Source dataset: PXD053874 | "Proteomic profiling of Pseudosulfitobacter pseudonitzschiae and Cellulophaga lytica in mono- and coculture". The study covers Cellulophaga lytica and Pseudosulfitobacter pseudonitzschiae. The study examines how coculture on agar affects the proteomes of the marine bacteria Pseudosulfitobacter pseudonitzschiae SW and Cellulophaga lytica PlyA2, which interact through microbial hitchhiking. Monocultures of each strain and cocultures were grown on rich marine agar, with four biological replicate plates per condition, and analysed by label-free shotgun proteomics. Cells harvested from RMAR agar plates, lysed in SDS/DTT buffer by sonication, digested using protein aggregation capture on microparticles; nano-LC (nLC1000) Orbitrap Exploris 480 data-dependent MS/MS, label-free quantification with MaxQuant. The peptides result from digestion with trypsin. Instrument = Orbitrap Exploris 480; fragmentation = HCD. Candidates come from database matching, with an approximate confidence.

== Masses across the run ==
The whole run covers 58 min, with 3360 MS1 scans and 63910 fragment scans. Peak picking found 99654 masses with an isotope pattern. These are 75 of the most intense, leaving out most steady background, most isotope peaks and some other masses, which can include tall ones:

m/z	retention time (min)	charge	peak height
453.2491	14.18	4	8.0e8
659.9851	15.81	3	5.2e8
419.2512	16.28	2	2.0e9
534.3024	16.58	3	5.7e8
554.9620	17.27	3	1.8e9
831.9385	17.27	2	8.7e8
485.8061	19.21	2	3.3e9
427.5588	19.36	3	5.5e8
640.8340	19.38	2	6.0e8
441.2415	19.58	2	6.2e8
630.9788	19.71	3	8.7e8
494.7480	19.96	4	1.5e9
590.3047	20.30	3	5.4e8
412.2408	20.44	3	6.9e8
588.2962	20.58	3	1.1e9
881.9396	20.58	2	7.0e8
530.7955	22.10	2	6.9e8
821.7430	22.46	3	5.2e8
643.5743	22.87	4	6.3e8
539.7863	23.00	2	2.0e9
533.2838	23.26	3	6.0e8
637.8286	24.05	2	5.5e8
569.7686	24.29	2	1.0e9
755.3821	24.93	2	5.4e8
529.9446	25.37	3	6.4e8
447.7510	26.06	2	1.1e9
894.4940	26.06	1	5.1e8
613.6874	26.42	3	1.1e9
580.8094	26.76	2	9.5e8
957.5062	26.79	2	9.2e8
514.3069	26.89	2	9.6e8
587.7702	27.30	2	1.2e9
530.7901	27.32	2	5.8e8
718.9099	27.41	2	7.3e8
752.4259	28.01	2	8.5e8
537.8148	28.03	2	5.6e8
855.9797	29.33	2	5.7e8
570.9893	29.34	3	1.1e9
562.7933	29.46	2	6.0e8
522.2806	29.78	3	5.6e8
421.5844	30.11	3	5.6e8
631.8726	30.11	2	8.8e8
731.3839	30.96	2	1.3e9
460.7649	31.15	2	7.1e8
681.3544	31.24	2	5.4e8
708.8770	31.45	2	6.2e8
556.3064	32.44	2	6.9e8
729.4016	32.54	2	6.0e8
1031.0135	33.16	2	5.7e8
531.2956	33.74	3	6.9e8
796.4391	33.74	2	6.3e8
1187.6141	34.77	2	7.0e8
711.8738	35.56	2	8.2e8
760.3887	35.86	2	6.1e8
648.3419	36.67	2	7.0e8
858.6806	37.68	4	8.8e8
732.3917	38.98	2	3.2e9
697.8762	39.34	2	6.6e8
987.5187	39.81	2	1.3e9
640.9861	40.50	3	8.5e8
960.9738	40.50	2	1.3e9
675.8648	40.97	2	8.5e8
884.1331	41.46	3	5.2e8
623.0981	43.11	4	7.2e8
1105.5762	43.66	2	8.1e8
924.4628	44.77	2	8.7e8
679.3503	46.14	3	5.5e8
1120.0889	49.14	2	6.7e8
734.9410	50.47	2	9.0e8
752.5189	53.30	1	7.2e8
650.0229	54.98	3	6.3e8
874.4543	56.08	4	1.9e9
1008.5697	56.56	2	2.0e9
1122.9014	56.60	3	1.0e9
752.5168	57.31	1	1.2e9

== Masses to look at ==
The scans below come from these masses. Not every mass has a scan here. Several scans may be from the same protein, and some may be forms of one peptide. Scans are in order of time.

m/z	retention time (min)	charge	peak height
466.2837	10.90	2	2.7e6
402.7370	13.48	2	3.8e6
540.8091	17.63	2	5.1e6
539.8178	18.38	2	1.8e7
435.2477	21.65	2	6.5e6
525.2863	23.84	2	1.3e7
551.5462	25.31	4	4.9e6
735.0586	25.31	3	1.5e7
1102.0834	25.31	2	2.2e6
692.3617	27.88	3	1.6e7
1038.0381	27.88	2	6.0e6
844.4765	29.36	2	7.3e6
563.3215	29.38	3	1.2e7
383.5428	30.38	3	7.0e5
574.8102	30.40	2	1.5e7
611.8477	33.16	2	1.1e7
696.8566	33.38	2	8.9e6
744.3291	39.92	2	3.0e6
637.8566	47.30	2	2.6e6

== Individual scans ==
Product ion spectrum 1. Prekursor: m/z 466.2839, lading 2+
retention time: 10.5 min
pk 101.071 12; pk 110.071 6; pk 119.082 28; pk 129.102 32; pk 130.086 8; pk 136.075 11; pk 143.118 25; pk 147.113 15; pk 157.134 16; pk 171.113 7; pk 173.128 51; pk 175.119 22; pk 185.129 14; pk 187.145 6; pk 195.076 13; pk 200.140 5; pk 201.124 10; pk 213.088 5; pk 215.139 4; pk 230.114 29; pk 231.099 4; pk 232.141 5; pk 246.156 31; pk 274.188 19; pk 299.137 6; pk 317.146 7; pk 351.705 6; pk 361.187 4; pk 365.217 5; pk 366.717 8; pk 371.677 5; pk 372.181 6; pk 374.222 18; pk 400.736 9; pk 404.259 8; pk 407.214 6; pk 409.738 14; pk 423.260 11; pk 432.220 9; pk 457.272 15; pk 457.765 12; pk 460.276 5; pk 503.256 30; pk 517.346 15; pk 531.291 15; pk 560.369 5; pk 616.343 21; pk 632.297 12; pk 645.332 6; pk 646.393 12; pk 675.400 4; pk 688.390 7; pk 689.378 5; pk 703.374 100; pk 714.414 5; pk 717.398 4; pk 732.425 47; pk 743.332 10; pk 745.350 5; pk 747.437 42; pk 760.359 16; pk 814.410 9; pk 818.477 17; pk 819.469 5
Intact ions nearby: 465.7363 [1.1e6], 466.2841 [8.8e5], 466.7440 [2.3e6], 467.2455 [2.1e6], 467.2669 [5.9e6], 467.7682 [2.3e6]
Fragment assignments:
a2	157.134
y1	175.119
b2	185.129
y6-H2O(2+)	365.217
y6(2+)	374.222
y7-H2O(2+)	400.736
y3	404.259
y7(2+)	409.738
precursor-NH3(2+)	457.765
y4	517.346
y5	646.393
y6	747.437
y7	818.477
Potential peptides:
1. LATELTKR, secure
Probable co-eluting peptide: TQSLAADAR (2+, m/z 466.74): b2 230.114, y2 246.156, b3 317.146, y4 432.220, y5 503.256, y6 616.343, y7 703.374

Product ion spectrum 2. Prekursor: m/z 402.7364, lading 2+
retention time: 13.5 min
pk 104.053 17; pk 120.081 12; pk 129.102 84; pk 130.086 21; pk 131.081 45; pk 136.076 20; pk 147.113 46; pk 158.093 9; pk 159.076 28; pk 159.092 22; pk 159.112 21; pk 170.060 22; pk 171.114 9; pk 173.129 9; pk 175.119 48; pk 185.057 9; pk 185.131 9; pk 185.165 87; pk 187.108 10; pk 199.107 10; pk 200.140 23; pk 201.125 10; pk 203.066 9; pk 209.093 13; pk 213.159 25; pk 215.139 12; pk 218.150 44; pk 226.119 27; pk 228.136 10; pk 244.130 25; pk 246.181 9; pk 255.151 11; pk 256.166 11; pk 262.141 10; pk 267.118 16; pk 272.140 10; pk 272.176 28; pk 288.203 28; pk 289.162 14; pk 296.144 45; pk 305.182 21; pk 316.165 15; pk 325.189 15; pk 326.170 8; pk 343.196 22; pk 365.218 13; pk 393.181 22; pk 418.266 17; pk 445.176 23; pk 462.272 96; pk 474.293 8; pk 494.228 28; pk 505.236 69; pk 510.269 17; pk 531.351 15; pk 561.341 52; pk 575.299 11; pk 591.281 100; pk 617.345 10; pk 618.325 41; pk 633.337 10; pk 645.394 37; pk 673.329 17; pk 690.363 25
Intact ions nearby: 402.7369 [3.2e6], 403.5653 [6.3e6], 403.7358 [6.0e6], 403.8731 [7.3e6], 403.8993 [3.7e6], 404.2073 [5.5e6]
Fragment assignments:
imm(F)	120.081
y1-H2O	129.102
y1-NH3	130.086
y1	147.113
y2-H2O	200.140
y2-NH3	201.125
y2	218.150
b2-H2O	226.119
b2	244.130
internal PFA	316.165
b3-H2O	325.189
b3-NH3	326.170
b3	343.196
y3	365.218
y4	462.272
y5	561.341
Potential peptides:
1. DKVPFAK, probable

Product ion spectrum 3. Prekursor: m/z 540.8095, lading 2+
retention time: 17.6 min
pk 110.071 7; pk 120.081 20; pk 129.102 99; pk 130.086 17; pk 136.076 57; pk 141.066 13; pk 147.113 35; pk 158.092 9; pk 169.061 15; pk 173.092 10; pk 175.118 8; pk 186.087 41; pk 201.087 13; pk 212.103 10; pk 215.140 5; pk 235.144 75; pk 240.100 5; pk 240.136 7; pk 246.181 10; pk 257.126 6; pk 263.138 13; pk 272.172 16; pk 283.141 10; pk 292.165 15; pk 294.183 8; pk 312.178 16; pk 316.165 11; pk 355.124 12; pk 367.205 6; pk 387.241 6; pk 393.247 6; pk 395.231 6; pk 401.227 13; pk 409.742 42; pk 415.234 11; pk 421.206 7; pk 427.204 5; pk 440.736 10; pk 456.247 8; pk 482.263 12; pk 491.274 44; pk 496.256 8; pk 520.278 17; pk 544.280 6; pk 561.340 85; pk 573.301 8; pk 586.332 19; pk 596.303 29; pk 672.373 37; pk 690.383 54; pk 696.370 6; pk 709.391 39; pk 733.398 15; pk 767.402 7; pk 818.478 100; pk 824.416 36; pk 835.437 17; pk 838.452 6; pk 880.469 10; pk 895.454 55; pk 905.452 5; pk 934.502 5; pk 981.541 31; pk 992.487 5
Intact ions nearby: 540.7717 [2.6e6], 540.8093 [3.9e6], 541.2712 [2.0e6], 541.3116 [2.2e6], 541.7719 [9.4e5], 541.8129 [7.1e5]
Fragment assignments:
imm(F)	120.081
y1-H2O	129.102
y1-NH3	130.086
imm(Y)	136.076
y1	147.113
a2	235.144
y2	246.181
b2	263.138
internal YK	292.165
internal PAF	316.165
y3	393.247
y7-NH3(2+)	401.227
y7(2+)	409.742
internal PAFV	415.234
internal YKE	421.206
y8(2+)	491.274
b4	520.278
y5	561.340
y6-H2O	672.373
y6	690.383
y7	818.478
b7	835.437
b8	934.502
y8	981.541
Potential peptides:
1. VYKEPAFVK, secure

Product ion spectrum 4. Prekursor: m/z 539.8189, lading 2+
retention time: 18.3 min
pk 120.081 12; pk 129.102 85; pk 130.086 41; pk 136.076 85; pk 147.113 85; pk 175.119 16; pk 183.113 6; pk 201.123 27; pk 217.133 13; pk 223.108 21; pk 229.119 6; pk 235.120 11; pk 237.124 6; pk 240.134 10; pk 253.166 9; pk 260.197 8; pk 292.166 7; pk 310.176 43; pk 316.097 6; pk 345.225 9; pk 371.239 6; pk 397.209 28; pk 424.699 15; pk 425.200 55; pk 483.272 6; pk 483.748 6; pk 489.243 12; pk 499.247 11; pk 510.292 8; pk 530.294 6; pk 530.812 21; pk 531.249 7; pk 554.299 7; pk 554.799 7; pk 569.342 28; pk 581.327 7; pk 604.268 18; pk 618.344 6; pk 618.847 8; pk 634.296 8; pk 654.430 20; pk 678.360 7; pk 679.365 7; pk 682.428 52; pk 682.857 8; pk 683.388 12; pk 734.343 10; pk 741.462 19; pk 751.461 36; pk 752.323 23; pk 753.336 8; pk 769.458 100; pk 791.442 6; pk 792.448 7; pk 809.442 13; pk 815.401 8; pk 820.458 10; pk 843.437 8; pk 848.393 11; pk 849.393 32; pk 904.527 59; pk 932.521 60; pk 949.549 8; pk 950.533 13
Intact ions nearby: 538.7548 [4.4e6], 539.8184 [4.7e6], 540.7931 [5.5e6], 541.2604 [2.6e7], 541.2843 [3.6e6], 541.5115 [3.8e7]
Fragment assignments:
y1-H2O	129.102
y1-NH3	130.086
imm(Y)	136.076
y1	147.113
internal LS-H2O	183.113
internal LS	201.123
y2-H2O	292.166
y2	310.176
y3	397.209
y4	510.292
precursor-H2O(2+)	530.812
b4	569.342
a5	654.430
b5	682.428
a6	741.462
b6	769.458
a7	904.527
b7	932.521
Potential peptides:
1. [Acetyl]-ELKRLSYK, outside chance
2. ELK[Acetyl]RLSYK, outside chance

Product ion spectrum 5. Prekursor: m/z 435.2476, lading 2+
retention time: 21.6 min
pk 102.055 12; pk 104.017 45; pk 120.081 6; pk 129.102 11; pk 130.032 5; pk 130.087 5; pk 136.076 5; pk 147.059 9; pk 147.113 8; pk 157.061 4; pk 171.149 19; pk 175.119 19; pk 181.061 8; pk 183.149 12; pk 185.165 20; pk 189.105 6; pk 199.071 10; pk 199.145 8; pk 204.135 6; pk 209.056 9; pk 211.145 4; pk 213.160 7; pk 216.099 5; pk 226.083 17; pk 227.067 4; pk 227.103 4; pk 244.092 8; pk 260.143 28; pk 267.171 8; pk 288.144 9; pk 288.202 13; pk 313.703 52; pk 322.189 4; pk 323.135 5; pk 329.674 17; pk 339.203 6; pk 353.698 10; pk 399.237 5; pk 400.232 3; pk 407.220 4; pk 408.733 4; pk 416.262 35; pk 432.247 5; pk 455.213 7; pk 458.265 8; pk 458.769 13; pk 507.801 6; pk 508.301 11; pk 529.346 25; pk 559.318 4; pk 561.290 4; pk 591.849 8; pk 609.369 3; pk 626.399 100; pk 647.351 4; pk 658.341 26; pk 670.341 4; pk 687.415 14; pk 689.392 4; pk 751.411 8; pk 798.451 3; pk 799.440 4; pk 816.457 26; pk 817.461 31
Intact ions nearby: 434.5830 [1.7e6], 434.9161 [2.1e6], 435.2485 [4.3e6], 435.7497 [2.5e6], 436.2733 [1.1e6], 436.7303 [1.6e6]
Fragment assignments:
a1	102.055
y1	175.119
a2	216.099
b2-H2O	226.083
b2-NH3	227.067
b2	244.092
y2	288.202
y5(2+)	313.703
b3-H2O	323.135
internal PLQ	339.203
y3-NH3	399.237
y3	416.262
y4	529.346
y5-NH3	609.369
y5	626.399
Potential peptides:
1. ENPLQIR, secure

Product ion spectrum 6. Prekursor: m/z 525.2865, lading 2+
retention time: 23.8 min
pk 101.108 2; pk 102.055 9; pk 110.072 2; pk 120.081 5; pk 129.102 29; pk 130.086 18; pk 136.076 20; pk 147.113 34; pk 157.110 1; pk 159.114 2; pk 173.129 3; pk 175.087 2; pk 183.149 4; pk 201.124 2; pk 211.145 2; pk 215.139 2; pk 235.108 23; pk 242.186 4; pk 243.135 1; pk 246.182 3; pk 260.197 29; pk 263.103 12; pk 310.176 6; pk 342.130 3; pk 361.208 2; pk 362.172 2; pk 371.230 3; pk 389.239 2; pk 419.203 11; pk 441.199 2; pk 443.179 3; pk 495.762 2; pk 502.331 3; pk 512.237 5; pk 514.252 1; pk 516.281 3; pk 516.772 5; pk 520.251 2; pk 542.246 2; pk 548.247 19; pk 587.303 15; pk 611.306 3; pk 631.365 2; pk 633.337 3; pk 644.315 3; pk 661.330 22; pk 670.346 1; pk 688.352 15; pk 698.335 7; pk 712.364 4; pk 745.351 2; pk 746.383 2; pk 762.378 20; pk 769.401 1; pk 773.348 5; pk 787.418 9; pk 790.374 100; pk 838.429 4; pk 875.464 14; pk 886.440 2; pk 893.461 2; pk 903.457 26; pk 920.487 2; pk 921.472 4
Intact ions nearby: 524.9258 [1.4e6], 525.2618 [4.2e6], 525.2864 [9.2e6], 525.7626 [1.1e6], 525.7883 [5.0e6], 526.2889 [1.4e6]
Fragment assignments:
imm(K)	101.108
imm(E)	102.055
imm(F)	120.081
y1-H2O	129.102
y1-NH3	130.086
y1	147.113
internal EL-CO	215.139
y2-H2O	242.186
internal EL	243.135
y2	260.197
y3-H2O	371.230
y3	389.239
b3	419.203
precursor-H2O(2+)	516.281
precursor-NH3(2+)	516.772
a4	520.251
b4	548.247
y5	631.365
a5	633.337
b5	661.330
a6	762.378
b6-NH3	773.348
b6	790.374
a7	875.464
y7	893.461
b7	903.457
Potential peptides:
1. RFDELELK, secure
Probable co-eluting peptide: DFVTPEDVK (2+, m/z 525.26): y2 246.182, b2 263.103, y3 361.208, b3 362.172, y5 587.303, y6 688.352, y7 787.418

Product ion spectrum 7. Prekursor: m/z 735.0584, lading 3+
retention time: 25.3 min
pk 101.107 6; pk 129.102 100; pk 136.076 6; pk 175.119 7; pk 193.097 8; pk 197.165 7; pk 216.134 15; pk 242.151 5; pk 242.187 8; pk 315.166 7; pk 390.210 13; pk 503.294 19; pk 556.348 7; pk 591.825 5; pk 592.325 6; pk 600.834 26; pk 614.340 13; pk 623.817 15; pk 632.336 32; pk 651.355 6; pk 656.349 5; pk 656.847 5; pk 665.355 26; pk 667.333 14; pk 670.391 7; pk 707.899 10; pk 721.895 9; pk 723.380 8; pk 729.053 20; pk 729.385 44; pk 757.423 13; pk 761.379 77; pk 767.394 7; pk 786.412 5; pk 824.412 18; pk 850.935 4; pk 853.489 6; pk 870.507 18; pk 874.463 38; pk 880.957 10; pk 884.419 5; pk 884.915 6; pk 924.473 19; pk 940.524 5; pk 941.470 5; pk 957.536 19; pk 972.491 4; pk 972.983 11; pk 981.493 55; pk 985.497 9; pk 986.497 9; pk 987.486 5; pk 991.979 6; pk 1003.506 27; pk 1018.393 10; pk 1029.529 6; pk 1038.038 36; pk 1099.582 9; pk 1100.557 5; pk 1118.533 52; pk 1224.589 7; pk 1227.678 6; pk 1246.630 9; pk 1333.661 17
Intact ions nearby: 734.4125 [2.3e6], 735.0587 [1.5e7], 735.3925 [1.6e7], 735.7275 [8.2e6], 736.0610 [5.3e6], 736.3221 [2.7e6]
Fragment assignments:
a1	101.107
y1	175.119
internal SK	216.134
b2	242.187
internal LNS	315.166
y3	390.210
y4	503.294
b5	556.348
b11-H2O(2+)	591.825
b11-NH3(2+)	592.325
b11(2+)	600.834
y10(2+)	623.817
y5	632.336
b12-H2O(2+)	656.349
b12-NH3(2+)	656.847
b12(2+)	665.355
y11(2+)	667.333
b6	670.391
b13(2+)	721.895
precursor-H2O(3+)	729.053
precursor-NH3(3+)	729.385
b7	757.423
y6	761.379
y13(2+)	767.394
b14(2+)	786.412
y14(2+)	824.412
b15(2+)	850.935
b8	870.507
y7	874.463
y15(2+)	880.957
y16(2+)	924.473
b9	957.536
y17-H2O(2+)	972.491
y17-NH3(2+)	972.983
y17(2+)	981.493
y8-H2O	985.497
y8-H2O+i	986.497
y8	1003.506
y18-NH3(2+)	1029.529
y18(2+)	1038.038
y9	1118.533
y10	1246.630
y11	1333.661
Potential peptides:
1. KLNSINSLSKDEIEEINTR, secure

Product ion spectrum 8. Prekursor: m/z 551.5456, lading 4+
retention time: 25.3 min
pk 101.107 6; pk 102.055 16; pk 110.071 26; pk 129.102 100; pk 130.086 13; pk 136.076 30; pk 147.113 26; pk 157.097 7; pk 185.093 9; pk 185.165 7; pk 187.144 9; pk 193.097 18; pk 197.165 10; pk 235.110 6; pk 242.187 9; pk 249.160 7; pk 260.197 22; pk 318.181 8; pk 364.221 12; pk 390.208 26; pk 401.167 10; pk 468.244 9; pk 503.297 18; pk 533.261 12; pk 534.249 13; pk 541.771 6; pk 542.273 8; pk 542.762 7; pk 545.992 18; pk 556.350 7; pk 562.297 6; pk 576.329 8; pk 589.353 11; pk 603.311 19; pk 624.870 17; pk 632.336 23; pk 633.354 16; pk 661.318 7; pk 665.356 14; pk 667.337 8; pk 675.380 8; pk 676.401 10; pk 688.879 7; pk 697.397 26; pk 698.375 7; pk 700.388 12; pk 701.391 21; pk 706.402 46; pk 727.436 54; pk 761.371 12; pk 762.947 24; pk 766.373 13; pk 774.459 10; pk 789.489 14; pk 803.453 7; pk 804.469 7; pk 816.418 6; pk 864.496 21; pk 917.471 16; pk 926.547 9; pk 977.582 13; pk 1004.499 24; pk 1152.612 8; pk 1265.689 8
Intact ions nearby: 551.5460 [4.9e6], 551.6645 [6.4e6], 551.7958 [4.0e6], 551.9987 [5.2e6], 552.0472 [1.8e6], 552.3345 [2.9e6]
The same neutral mass as scan 7, in a different charge state and at about the same time. The peaks in common include that scan's b2, b5, b12(2+), y3, y4, y5, y6 and y11(2+).
Fragment assignments:
a1	101.107
imm(E)	102.055
b2	242.187
y3	390.208
y4	503.297
b5	556.350
y5	632.336
b12(2+)	665.356
y11(2+)	667.337
y6	761.371
Potential peptides:
1. KLNSINSLSKDEIEEINTR, probable
Probable co-eluting peptide: KLYATVIHPQIEIK (3+, m/z 551.66): y1 147.113, y2 260.197, b6 676.401, y6 727.436, b7 789.489, y7 864.496, b8 926.547, y8 977.582

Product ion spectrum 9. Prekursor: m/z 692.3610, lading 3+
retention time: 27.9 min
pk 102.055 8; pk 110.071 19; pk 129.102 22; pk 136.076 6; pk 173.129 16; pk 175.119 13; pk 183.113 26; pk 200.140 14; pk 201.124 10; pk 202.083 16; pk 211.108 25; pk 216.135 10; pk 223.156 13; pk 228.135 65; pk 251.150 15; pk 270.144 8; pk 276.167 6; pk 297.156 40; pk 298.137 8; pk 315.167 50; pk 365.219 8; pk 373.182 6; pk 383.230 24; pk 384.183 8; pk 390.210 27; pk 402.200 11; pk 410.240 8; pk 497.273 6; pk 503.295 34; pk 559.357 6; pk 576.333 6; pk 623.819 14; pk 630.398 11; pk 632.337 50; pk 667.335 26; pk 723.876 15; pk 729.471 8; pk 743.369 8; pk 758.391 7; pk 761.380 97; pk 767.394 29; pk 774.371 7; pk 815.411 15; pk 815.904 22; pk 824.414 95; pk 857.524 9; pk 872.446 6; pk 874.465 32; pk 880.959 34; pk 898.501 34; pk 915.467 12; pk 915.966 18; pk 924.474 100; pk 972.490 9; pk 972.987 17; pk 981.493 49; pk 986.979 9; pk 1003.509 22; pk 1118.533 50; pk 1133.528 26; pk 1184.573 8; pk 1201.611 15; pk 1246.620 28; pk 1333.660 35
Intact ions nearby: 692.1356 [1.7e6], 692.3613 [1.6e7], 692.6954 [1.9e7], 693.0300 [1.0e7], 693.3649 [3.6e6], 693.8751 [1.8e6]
Relative to scan 8, this peptide measures about 128.09 Da lighter. Shared peaks include that scan's y3, y4, y5, y6 and y11(2+).
Fragment assignments:
imm(E)	102.055
internal SI-CO	173.129
y1	175.119
internal SI-H2O	183.113
a2	200.140
internal SI	201.124
internal NS	202.083
b2-NH3	211.108
internal SK	216.135
b2	228.135
y2	276.167
b3-H2O	297.156
b3-NH3	298.137
b3	315.167
y3-NH3	373.182
y3	390.210
internal SINS	402.200
b4-H2O	410.240
y4	503.295
y10(2+)	623.819
y5	632.337
y11(2+)	667.335
y12(2+)	723.876
y6-H2O	743.369
y13-H2O(2+)	758.391
y6	761.380
y13(2+)	767.394
y14-H2O(2+)	815.411
y14-NH3(2+)	815.904
y14(2+)	824.414
y15-NH3(2+)	872.446
y7	874.465
y15(2+)	880.959
y16-H2O(2+)	915.467
y16-NH3(2+)	915.966
y16(2+)	924.474
y17-H2O(2+)	972.490
y17-NH3(2+)	972.987
y17(2+)	981.493
y8	1003.509
y9	1118.533
b11-NH3	1184.573
b11	1201.611
y10	1246.620
y11	1333.660
Potential peptides:
1. LNSINSLSKDEIEEINTR, secure

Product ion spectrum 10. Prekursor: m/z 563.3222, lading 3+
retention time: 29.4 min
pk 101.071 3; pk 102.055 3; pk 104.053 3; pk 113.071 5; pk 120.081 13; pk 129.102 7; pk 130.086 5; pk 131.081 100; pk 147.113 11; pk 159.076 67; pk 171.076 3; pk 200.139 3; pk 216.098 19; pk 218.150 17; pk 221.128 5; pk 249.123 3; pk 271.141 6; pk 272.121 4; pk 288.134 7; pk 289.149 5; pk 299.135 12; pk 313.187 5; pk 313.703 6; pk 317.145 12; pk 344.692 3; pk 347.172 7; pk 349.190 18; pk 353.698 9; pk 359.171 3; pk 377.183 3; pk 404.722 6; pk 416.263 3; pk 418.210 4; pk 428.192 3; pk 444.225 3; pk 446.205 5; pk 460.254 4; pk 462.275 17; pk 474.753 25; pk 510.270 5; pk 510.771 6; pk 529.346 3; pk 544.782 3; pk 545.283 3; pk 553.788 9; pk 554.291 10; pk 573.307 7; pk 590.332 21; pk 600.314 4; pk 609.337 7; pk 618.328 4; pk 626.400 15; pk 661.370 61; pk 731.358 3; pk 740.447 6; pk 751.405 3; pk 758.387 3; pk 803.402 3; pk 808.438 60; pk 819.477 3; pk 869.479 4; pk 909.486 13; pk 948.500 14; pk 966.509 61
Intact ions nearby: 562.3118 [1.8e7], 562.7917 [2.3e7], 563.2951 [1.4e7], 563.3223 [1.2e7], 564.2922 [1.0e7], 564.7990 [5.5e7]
Against scan 5, the neutral mass is about 818.46 Da heavier. Recurring here: that scan's y3, y4, y5 and y5(2+).
Fragment assignments:
imm(Q)	101.071
imm(E)	102.055
y5(2+)	313.703
b7-H2O(2+)	344.692
b7(2+)	353.698
y3	416.263
y4	529.346
b6	609.337
y5	626.400
y6	740.447
b8	819.477
y7	869.479
Potential peptides:
1. LAHSVTPLENPLQIR, probable

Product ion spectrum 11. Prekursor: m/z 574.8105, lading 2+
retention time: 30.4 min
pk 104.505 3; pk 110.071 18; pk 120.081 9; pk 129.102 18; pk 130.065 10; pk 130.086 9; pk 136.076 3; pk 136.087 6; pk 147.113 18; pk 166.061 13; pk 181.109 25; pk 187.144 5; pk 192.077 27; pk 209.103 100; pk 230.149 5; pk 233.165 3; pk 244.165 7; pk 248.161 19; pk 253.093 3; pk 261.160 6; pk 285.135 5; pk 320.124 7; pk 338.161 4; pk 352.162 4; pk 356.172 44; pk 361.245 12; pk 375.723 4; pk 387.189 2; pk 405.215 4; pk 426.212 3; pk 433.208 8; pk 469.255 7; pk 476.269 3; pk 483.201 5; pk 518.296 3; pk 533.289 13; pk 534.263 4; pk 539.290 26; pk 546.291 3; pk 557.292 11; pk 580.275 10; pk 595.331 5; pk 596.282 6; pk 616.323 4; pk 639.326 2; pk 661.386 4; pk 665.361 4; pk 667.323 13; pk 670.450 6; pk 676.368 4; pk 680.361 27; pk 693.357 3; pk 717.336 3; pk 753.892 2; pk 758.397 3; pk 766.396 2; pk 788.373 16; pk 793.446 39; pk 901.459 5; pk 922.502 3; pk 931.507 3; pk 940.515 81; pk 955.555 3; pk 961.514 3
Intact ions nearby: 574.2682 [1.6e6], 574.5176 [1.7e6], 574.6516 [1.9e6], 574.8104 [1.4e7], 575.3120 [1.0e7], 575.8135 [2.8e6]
Fragment assignments:
imm(H)	110.071
imm(F)	120.081
y1-H2O	129.102
y1-NH3	130.086
y1	147.113
a2	181.109
b2	209.103
y2-H2O	230.149
internal FL-CO	233.165
y2	248.161
internal FL	261.160
internal HF	285.135
internal FGD	320.124
b3-H2O	338.161
b3	356.172
y3	361.245
internal GDIT	387.189
internal LFGD	433.208
b4	469.255
y4	476.269
y5	533.289
y9(2+)	539.290
b5	616.323
y6	680.361
b7	788.373
y7	793.446
b8	901.459
y8-H2O	922.502
y8	940.515
Potential peptides:
1. AHFLFGDITK, secure

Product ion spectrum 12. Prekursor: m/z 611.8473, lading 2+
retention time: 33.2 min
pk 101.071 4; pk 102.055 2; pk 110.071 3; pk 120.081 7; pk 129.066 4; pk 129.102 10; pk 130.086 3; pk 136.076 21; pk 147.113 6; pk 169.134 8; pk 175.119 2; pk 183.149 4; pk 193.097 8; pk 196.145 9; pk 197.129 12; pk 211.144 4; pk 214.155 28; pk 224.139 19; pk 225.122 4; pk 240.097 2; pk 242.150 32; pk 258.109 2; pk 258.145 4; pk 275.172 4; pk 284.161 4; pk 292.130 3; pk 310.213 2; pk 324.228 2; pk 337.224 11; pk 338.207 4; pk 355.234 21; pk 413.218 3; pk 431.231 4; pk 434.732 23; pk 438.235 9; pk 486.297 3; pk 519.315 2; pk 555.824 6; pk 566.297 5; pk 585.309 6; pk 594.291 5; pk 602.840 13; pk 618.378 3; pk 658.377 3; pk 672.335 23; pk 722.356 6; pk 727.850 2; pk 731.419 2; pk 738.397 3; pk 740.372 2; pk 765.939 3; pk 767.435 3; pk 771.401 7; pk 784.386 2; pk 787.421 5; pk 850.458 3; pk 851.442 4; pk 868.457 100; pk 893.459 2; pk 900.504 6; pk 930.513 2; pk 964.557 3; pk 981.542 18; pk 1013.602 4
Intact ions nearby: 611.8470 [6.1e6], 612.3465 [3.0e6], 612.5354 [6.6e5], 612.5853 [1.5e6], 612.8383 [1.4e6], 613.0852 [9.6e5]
Fragment assignments:
a1	101.071
imm(F)	120.081
y1-H2O	129.102
y1-NH3	130.086
imm(Y)	136.076
y1	147.113
internal PV-CO	169.134
internal IP-CO	183.149
internal PV	197.129
internal IP	211.144
a2	214.155
b2-H2O	224.139
b2-NH3	225.122
b2	242.150
y2-NH3	258.145
y2	275.172
internal PVS	284.161
internal YQ	292.130
internal IPV	310.213
internal LIP	324.228
b3-H2O	337.224
b3-NH3	338.207
b3	355.234
internal PVSF	431.231
y7(2+)	434.732
y3	438.235
y4	585.309
internal PVSFY	594.291
precursor-H2O(2+)	602.840
y5	672.335
internal PVSFYQ	722.356
y6	771.401
y7	868.457
b8-H2O	930.513
y8	981.542
Potential peptides:
1. QLIPVSFYQK, secure

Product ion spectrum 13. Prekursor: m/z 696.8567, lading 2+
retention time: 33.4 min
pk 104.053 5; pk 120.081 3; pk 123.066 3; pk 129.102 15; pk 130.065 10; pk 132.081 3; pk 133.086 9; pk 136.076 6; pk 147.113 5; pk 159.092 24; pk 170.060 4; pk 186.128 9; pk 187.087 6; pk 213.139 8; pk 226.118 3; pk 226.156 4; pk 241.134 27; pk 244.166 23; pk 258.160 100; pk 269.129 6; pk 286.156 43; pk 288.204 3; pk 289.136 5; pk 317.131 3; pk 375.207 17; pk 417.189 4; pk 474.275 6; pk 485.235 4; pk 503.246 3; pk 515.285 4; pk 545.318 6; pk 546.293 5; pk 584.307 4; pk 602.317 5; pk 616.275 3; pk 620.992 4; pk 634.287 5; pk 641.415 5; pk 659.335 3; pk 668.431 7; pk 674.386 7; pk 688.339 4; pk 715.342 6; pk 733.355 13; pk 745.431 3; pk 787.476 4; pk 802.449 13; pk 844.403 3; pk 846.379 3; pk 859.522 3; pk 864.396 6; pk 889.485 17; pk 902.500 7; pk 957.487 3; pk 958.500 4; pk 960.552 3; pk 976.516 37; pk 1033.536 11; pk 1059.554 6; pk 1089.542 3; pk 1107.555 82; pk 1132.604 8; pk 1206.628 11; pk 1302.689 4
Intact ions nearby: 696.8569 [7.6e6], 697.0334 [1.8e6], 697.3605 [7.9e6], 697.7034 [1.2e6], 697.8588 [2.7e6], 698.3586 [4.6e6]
Fragment assignments:
imm(M)	104.053
y1-H2O	129.102
y1	147.113
imm(W)	159.092
y2-H2O	226.156
y2	244.166
a2	258.160
b2	286.156
y3	375.207
y4	474.275
y5	545.318
precursor-NH3(2+)	688.339
y7	745.431
y8	802.449
y9	889.485
y10-H2O	958.500
y10	976.516
y11-H2O	1089.542
y11	1107.555
y12	1206.628
Potential peptides:
1. WVMSSGSLAVMPK, secure
Probable co-eluting peptide: IDKNANMGIVMDIKEELR (3+, m/z 697.03): y2 288.204, y4 546.293, y5 674.386, b8 844.403, y7 902.500, b9 957.487, y8 1033.536, y9 1132.604

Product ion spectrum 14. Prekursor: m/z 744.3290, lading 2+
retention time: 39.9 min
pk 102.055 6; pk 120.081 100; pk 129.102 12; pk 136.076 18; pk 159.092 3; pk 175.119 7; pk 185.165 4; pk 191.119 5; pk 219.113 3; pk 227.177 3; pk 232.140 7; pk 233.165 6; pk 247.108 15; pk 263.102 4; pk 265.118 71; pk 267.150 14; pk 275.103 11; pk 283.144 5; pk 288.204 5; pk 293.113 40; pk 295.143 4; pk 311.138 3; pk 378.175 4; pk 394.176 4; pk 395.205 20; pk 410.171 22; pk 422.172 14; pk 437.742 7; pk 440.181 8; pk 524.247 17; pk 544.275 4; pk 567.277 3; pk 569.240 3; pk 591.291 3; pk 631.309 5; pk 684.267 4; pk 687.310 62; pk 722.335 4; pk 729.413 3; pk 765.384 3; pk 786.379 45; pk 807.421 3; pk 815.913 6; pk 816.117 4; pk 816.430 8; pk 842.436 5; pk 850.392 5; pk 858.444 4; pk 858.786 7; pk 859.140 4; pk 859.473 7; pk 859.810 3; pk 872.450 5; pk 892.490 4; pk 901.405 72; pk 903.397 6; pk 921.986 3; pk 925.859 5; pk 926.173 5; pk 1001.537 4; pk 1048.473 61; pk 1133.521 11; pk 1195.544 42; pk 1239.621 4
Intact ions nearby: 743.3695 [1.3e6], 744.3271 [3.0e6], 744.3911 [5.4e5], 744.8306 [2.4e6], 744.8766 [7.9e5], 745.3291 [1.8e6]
Fragment assignments:
a1	102.055
imm(F)	120.081
imm(Y)	136.076
y1	175.119
y2	232.140
internal FD	263.102
a2	265.118
internal FF-CO	267.150
b2-H2O	275.103
internal YF-CO	283.144
b2	293.113
internal FF	295.143
internal YF	311.138
y3-NH3	378.175
y3	395.205
internal FFD	410.171
b3-H2O	422.172
b3	440.181
y4	524.247
b4-H2O	569.240
b5-H2O	684.267
y5	687.310
y6	786.379
y7	901.405
y8	1048.473
y9	1195.544
Potential peptides:
1. EYFFDVYEYGR, secure

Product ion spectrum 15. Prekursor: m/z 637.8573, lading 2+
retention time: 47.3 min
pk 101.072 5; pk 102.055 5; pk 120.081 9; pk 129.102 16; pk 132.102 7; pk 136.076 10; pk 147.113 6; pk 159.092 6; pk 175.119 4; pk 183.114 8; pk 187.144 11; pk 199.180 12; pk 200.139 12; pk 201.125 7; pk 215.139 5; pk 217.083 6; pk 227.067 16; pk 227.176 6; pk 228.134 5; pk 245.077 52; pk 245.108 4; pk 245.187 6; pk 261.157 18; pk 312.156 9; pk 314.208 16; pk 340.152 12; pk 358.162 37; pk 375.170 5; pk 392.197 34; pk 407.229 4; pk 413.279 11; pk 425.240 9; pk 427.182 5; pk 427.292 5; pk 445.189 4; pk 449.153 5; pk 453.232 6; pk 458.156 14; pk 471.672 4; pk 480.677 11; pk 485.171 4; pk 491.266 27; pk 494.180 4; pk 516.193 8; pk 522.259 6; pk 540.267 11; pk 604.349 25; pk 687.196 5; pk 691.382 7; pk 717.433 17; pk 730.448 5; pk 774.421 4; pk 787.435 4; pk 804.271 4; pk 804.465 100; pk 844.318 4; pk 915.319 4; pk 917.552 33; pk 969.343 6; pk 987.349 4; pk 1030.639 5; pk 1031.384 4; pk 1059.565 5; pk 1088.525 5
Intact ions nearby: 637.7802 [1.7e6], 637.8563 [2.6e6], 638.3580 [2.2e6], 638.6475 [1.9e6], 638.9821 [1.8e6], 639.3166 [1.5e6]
Fragment assignments:
a1	102.055
y1-H2O	129.102
y1	147.113
internal IS-H2O	183.114
internal LI-CO	199.180
internal IS	201.125
a2	217.083
b2-H2O	227.067
internal LI	227.176
b2	245.077
y2	261.157
internal LIS	314.208
b3-H2O	340.152
b3	358.162
y3-NH3	375.170
y3	392.197
internal SLLV	413.279
internal LISL	427.292
b4-H2O	453.232
y4	491.266
b5-H2O	540.267
y5	604.349
y6	717.433
y7-NH3	787.435
y7	804.465
y8	917.552
y9	1030.639
Potential peptides:
1. EDLISLLVMNK, secure

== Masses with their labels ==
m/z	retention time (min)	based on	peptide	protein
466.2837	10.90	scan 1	LATELTKR	rpmC
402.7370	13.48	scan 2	DKVPFAK	Lipopolysaccharide-modifying protein (F0RI78)
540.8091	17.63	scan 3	VYKEPAFVK	Lipopolysaccharide-modifying protein (F0RI78)
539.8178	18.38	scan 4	[Acetyl]-ELKRLSYK (only a guess)	Lipopolysaccharide-modifying protein (F0RI78), if the peptide is right
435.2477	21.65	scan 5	ENPLQIR	rpmC
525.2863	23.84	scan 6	RFDELELK	Lipopolysaccharide-modifying protein (F0RI78)
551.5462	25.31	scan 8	KLNSINSLSKDEIEEINTR	Lipopolysaccharide-modifying protein (F0RI78)
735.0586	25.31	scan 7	KLNSINSLSKDEIEEINTR	Lipopolysaccharide-modifying protein (F0RI78)
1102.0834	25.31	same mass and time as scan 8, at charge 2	KLNSINSLSKDEIEEINTR	Lipopolysaccharide-modifying protein (F0RI78)
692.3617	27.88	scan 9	LNSINSLSKDEIEEINTR	Lipopolysaccharide-modifying protein (F0RI78)
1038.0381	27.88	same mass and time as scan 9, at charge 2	LNSINSLSKDEIEEINTR	Lipopolysaccharide-modifying protein (F0RI78)
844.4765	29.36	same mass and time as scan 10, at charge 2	LAHSVTPLENPLQIR	rpmC
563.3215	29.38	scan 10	LAHSVTPLENPLQIR	rpmC
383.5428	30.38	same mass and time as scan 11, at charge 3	AHFLFGDITK	Lipopolysaccharide-modifying protein (F0RI78)
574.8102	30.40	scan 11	AHFLFGDITK	Lipopolysaccharide-modifying protein (F0RI78)
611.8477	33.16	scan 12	QLIPVSFYQK	Lipopolysaccharide-modifying protein (F0RI78)
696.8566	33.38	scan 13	WVMSSGSLAVMPK	Lipopolysaccharide-modifying protein (F0RI78)
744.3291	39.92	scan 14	EYFFDVYEYGR	Lipopolysaccharide-modifying protein (F0RI78)
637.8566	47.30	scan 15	EDLISLLVMNK	Lipopolysaccharide-modifying protein (F0RI78)

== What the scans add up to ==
- Scans 1, 5 and 10: 3 peptides of Large ribosomal subunit protein uL29 (rpmC, F0RF00). These scans cover residues 30-44 and 53-60 of its 63 residues.
- Scans 2, 3, 6, 7, 8, 9, 11, 12, 13, 14 and 15: 10 peptides of Lipopolysaccharide-modifying protein (Celly_0369, F0RI78). These scans cover residues 25-34, 39-57, 76-83, 88-98, 106-124, 152-158, 233-245 and 307-317 of its 325 residues. Scan 4 may belong here too.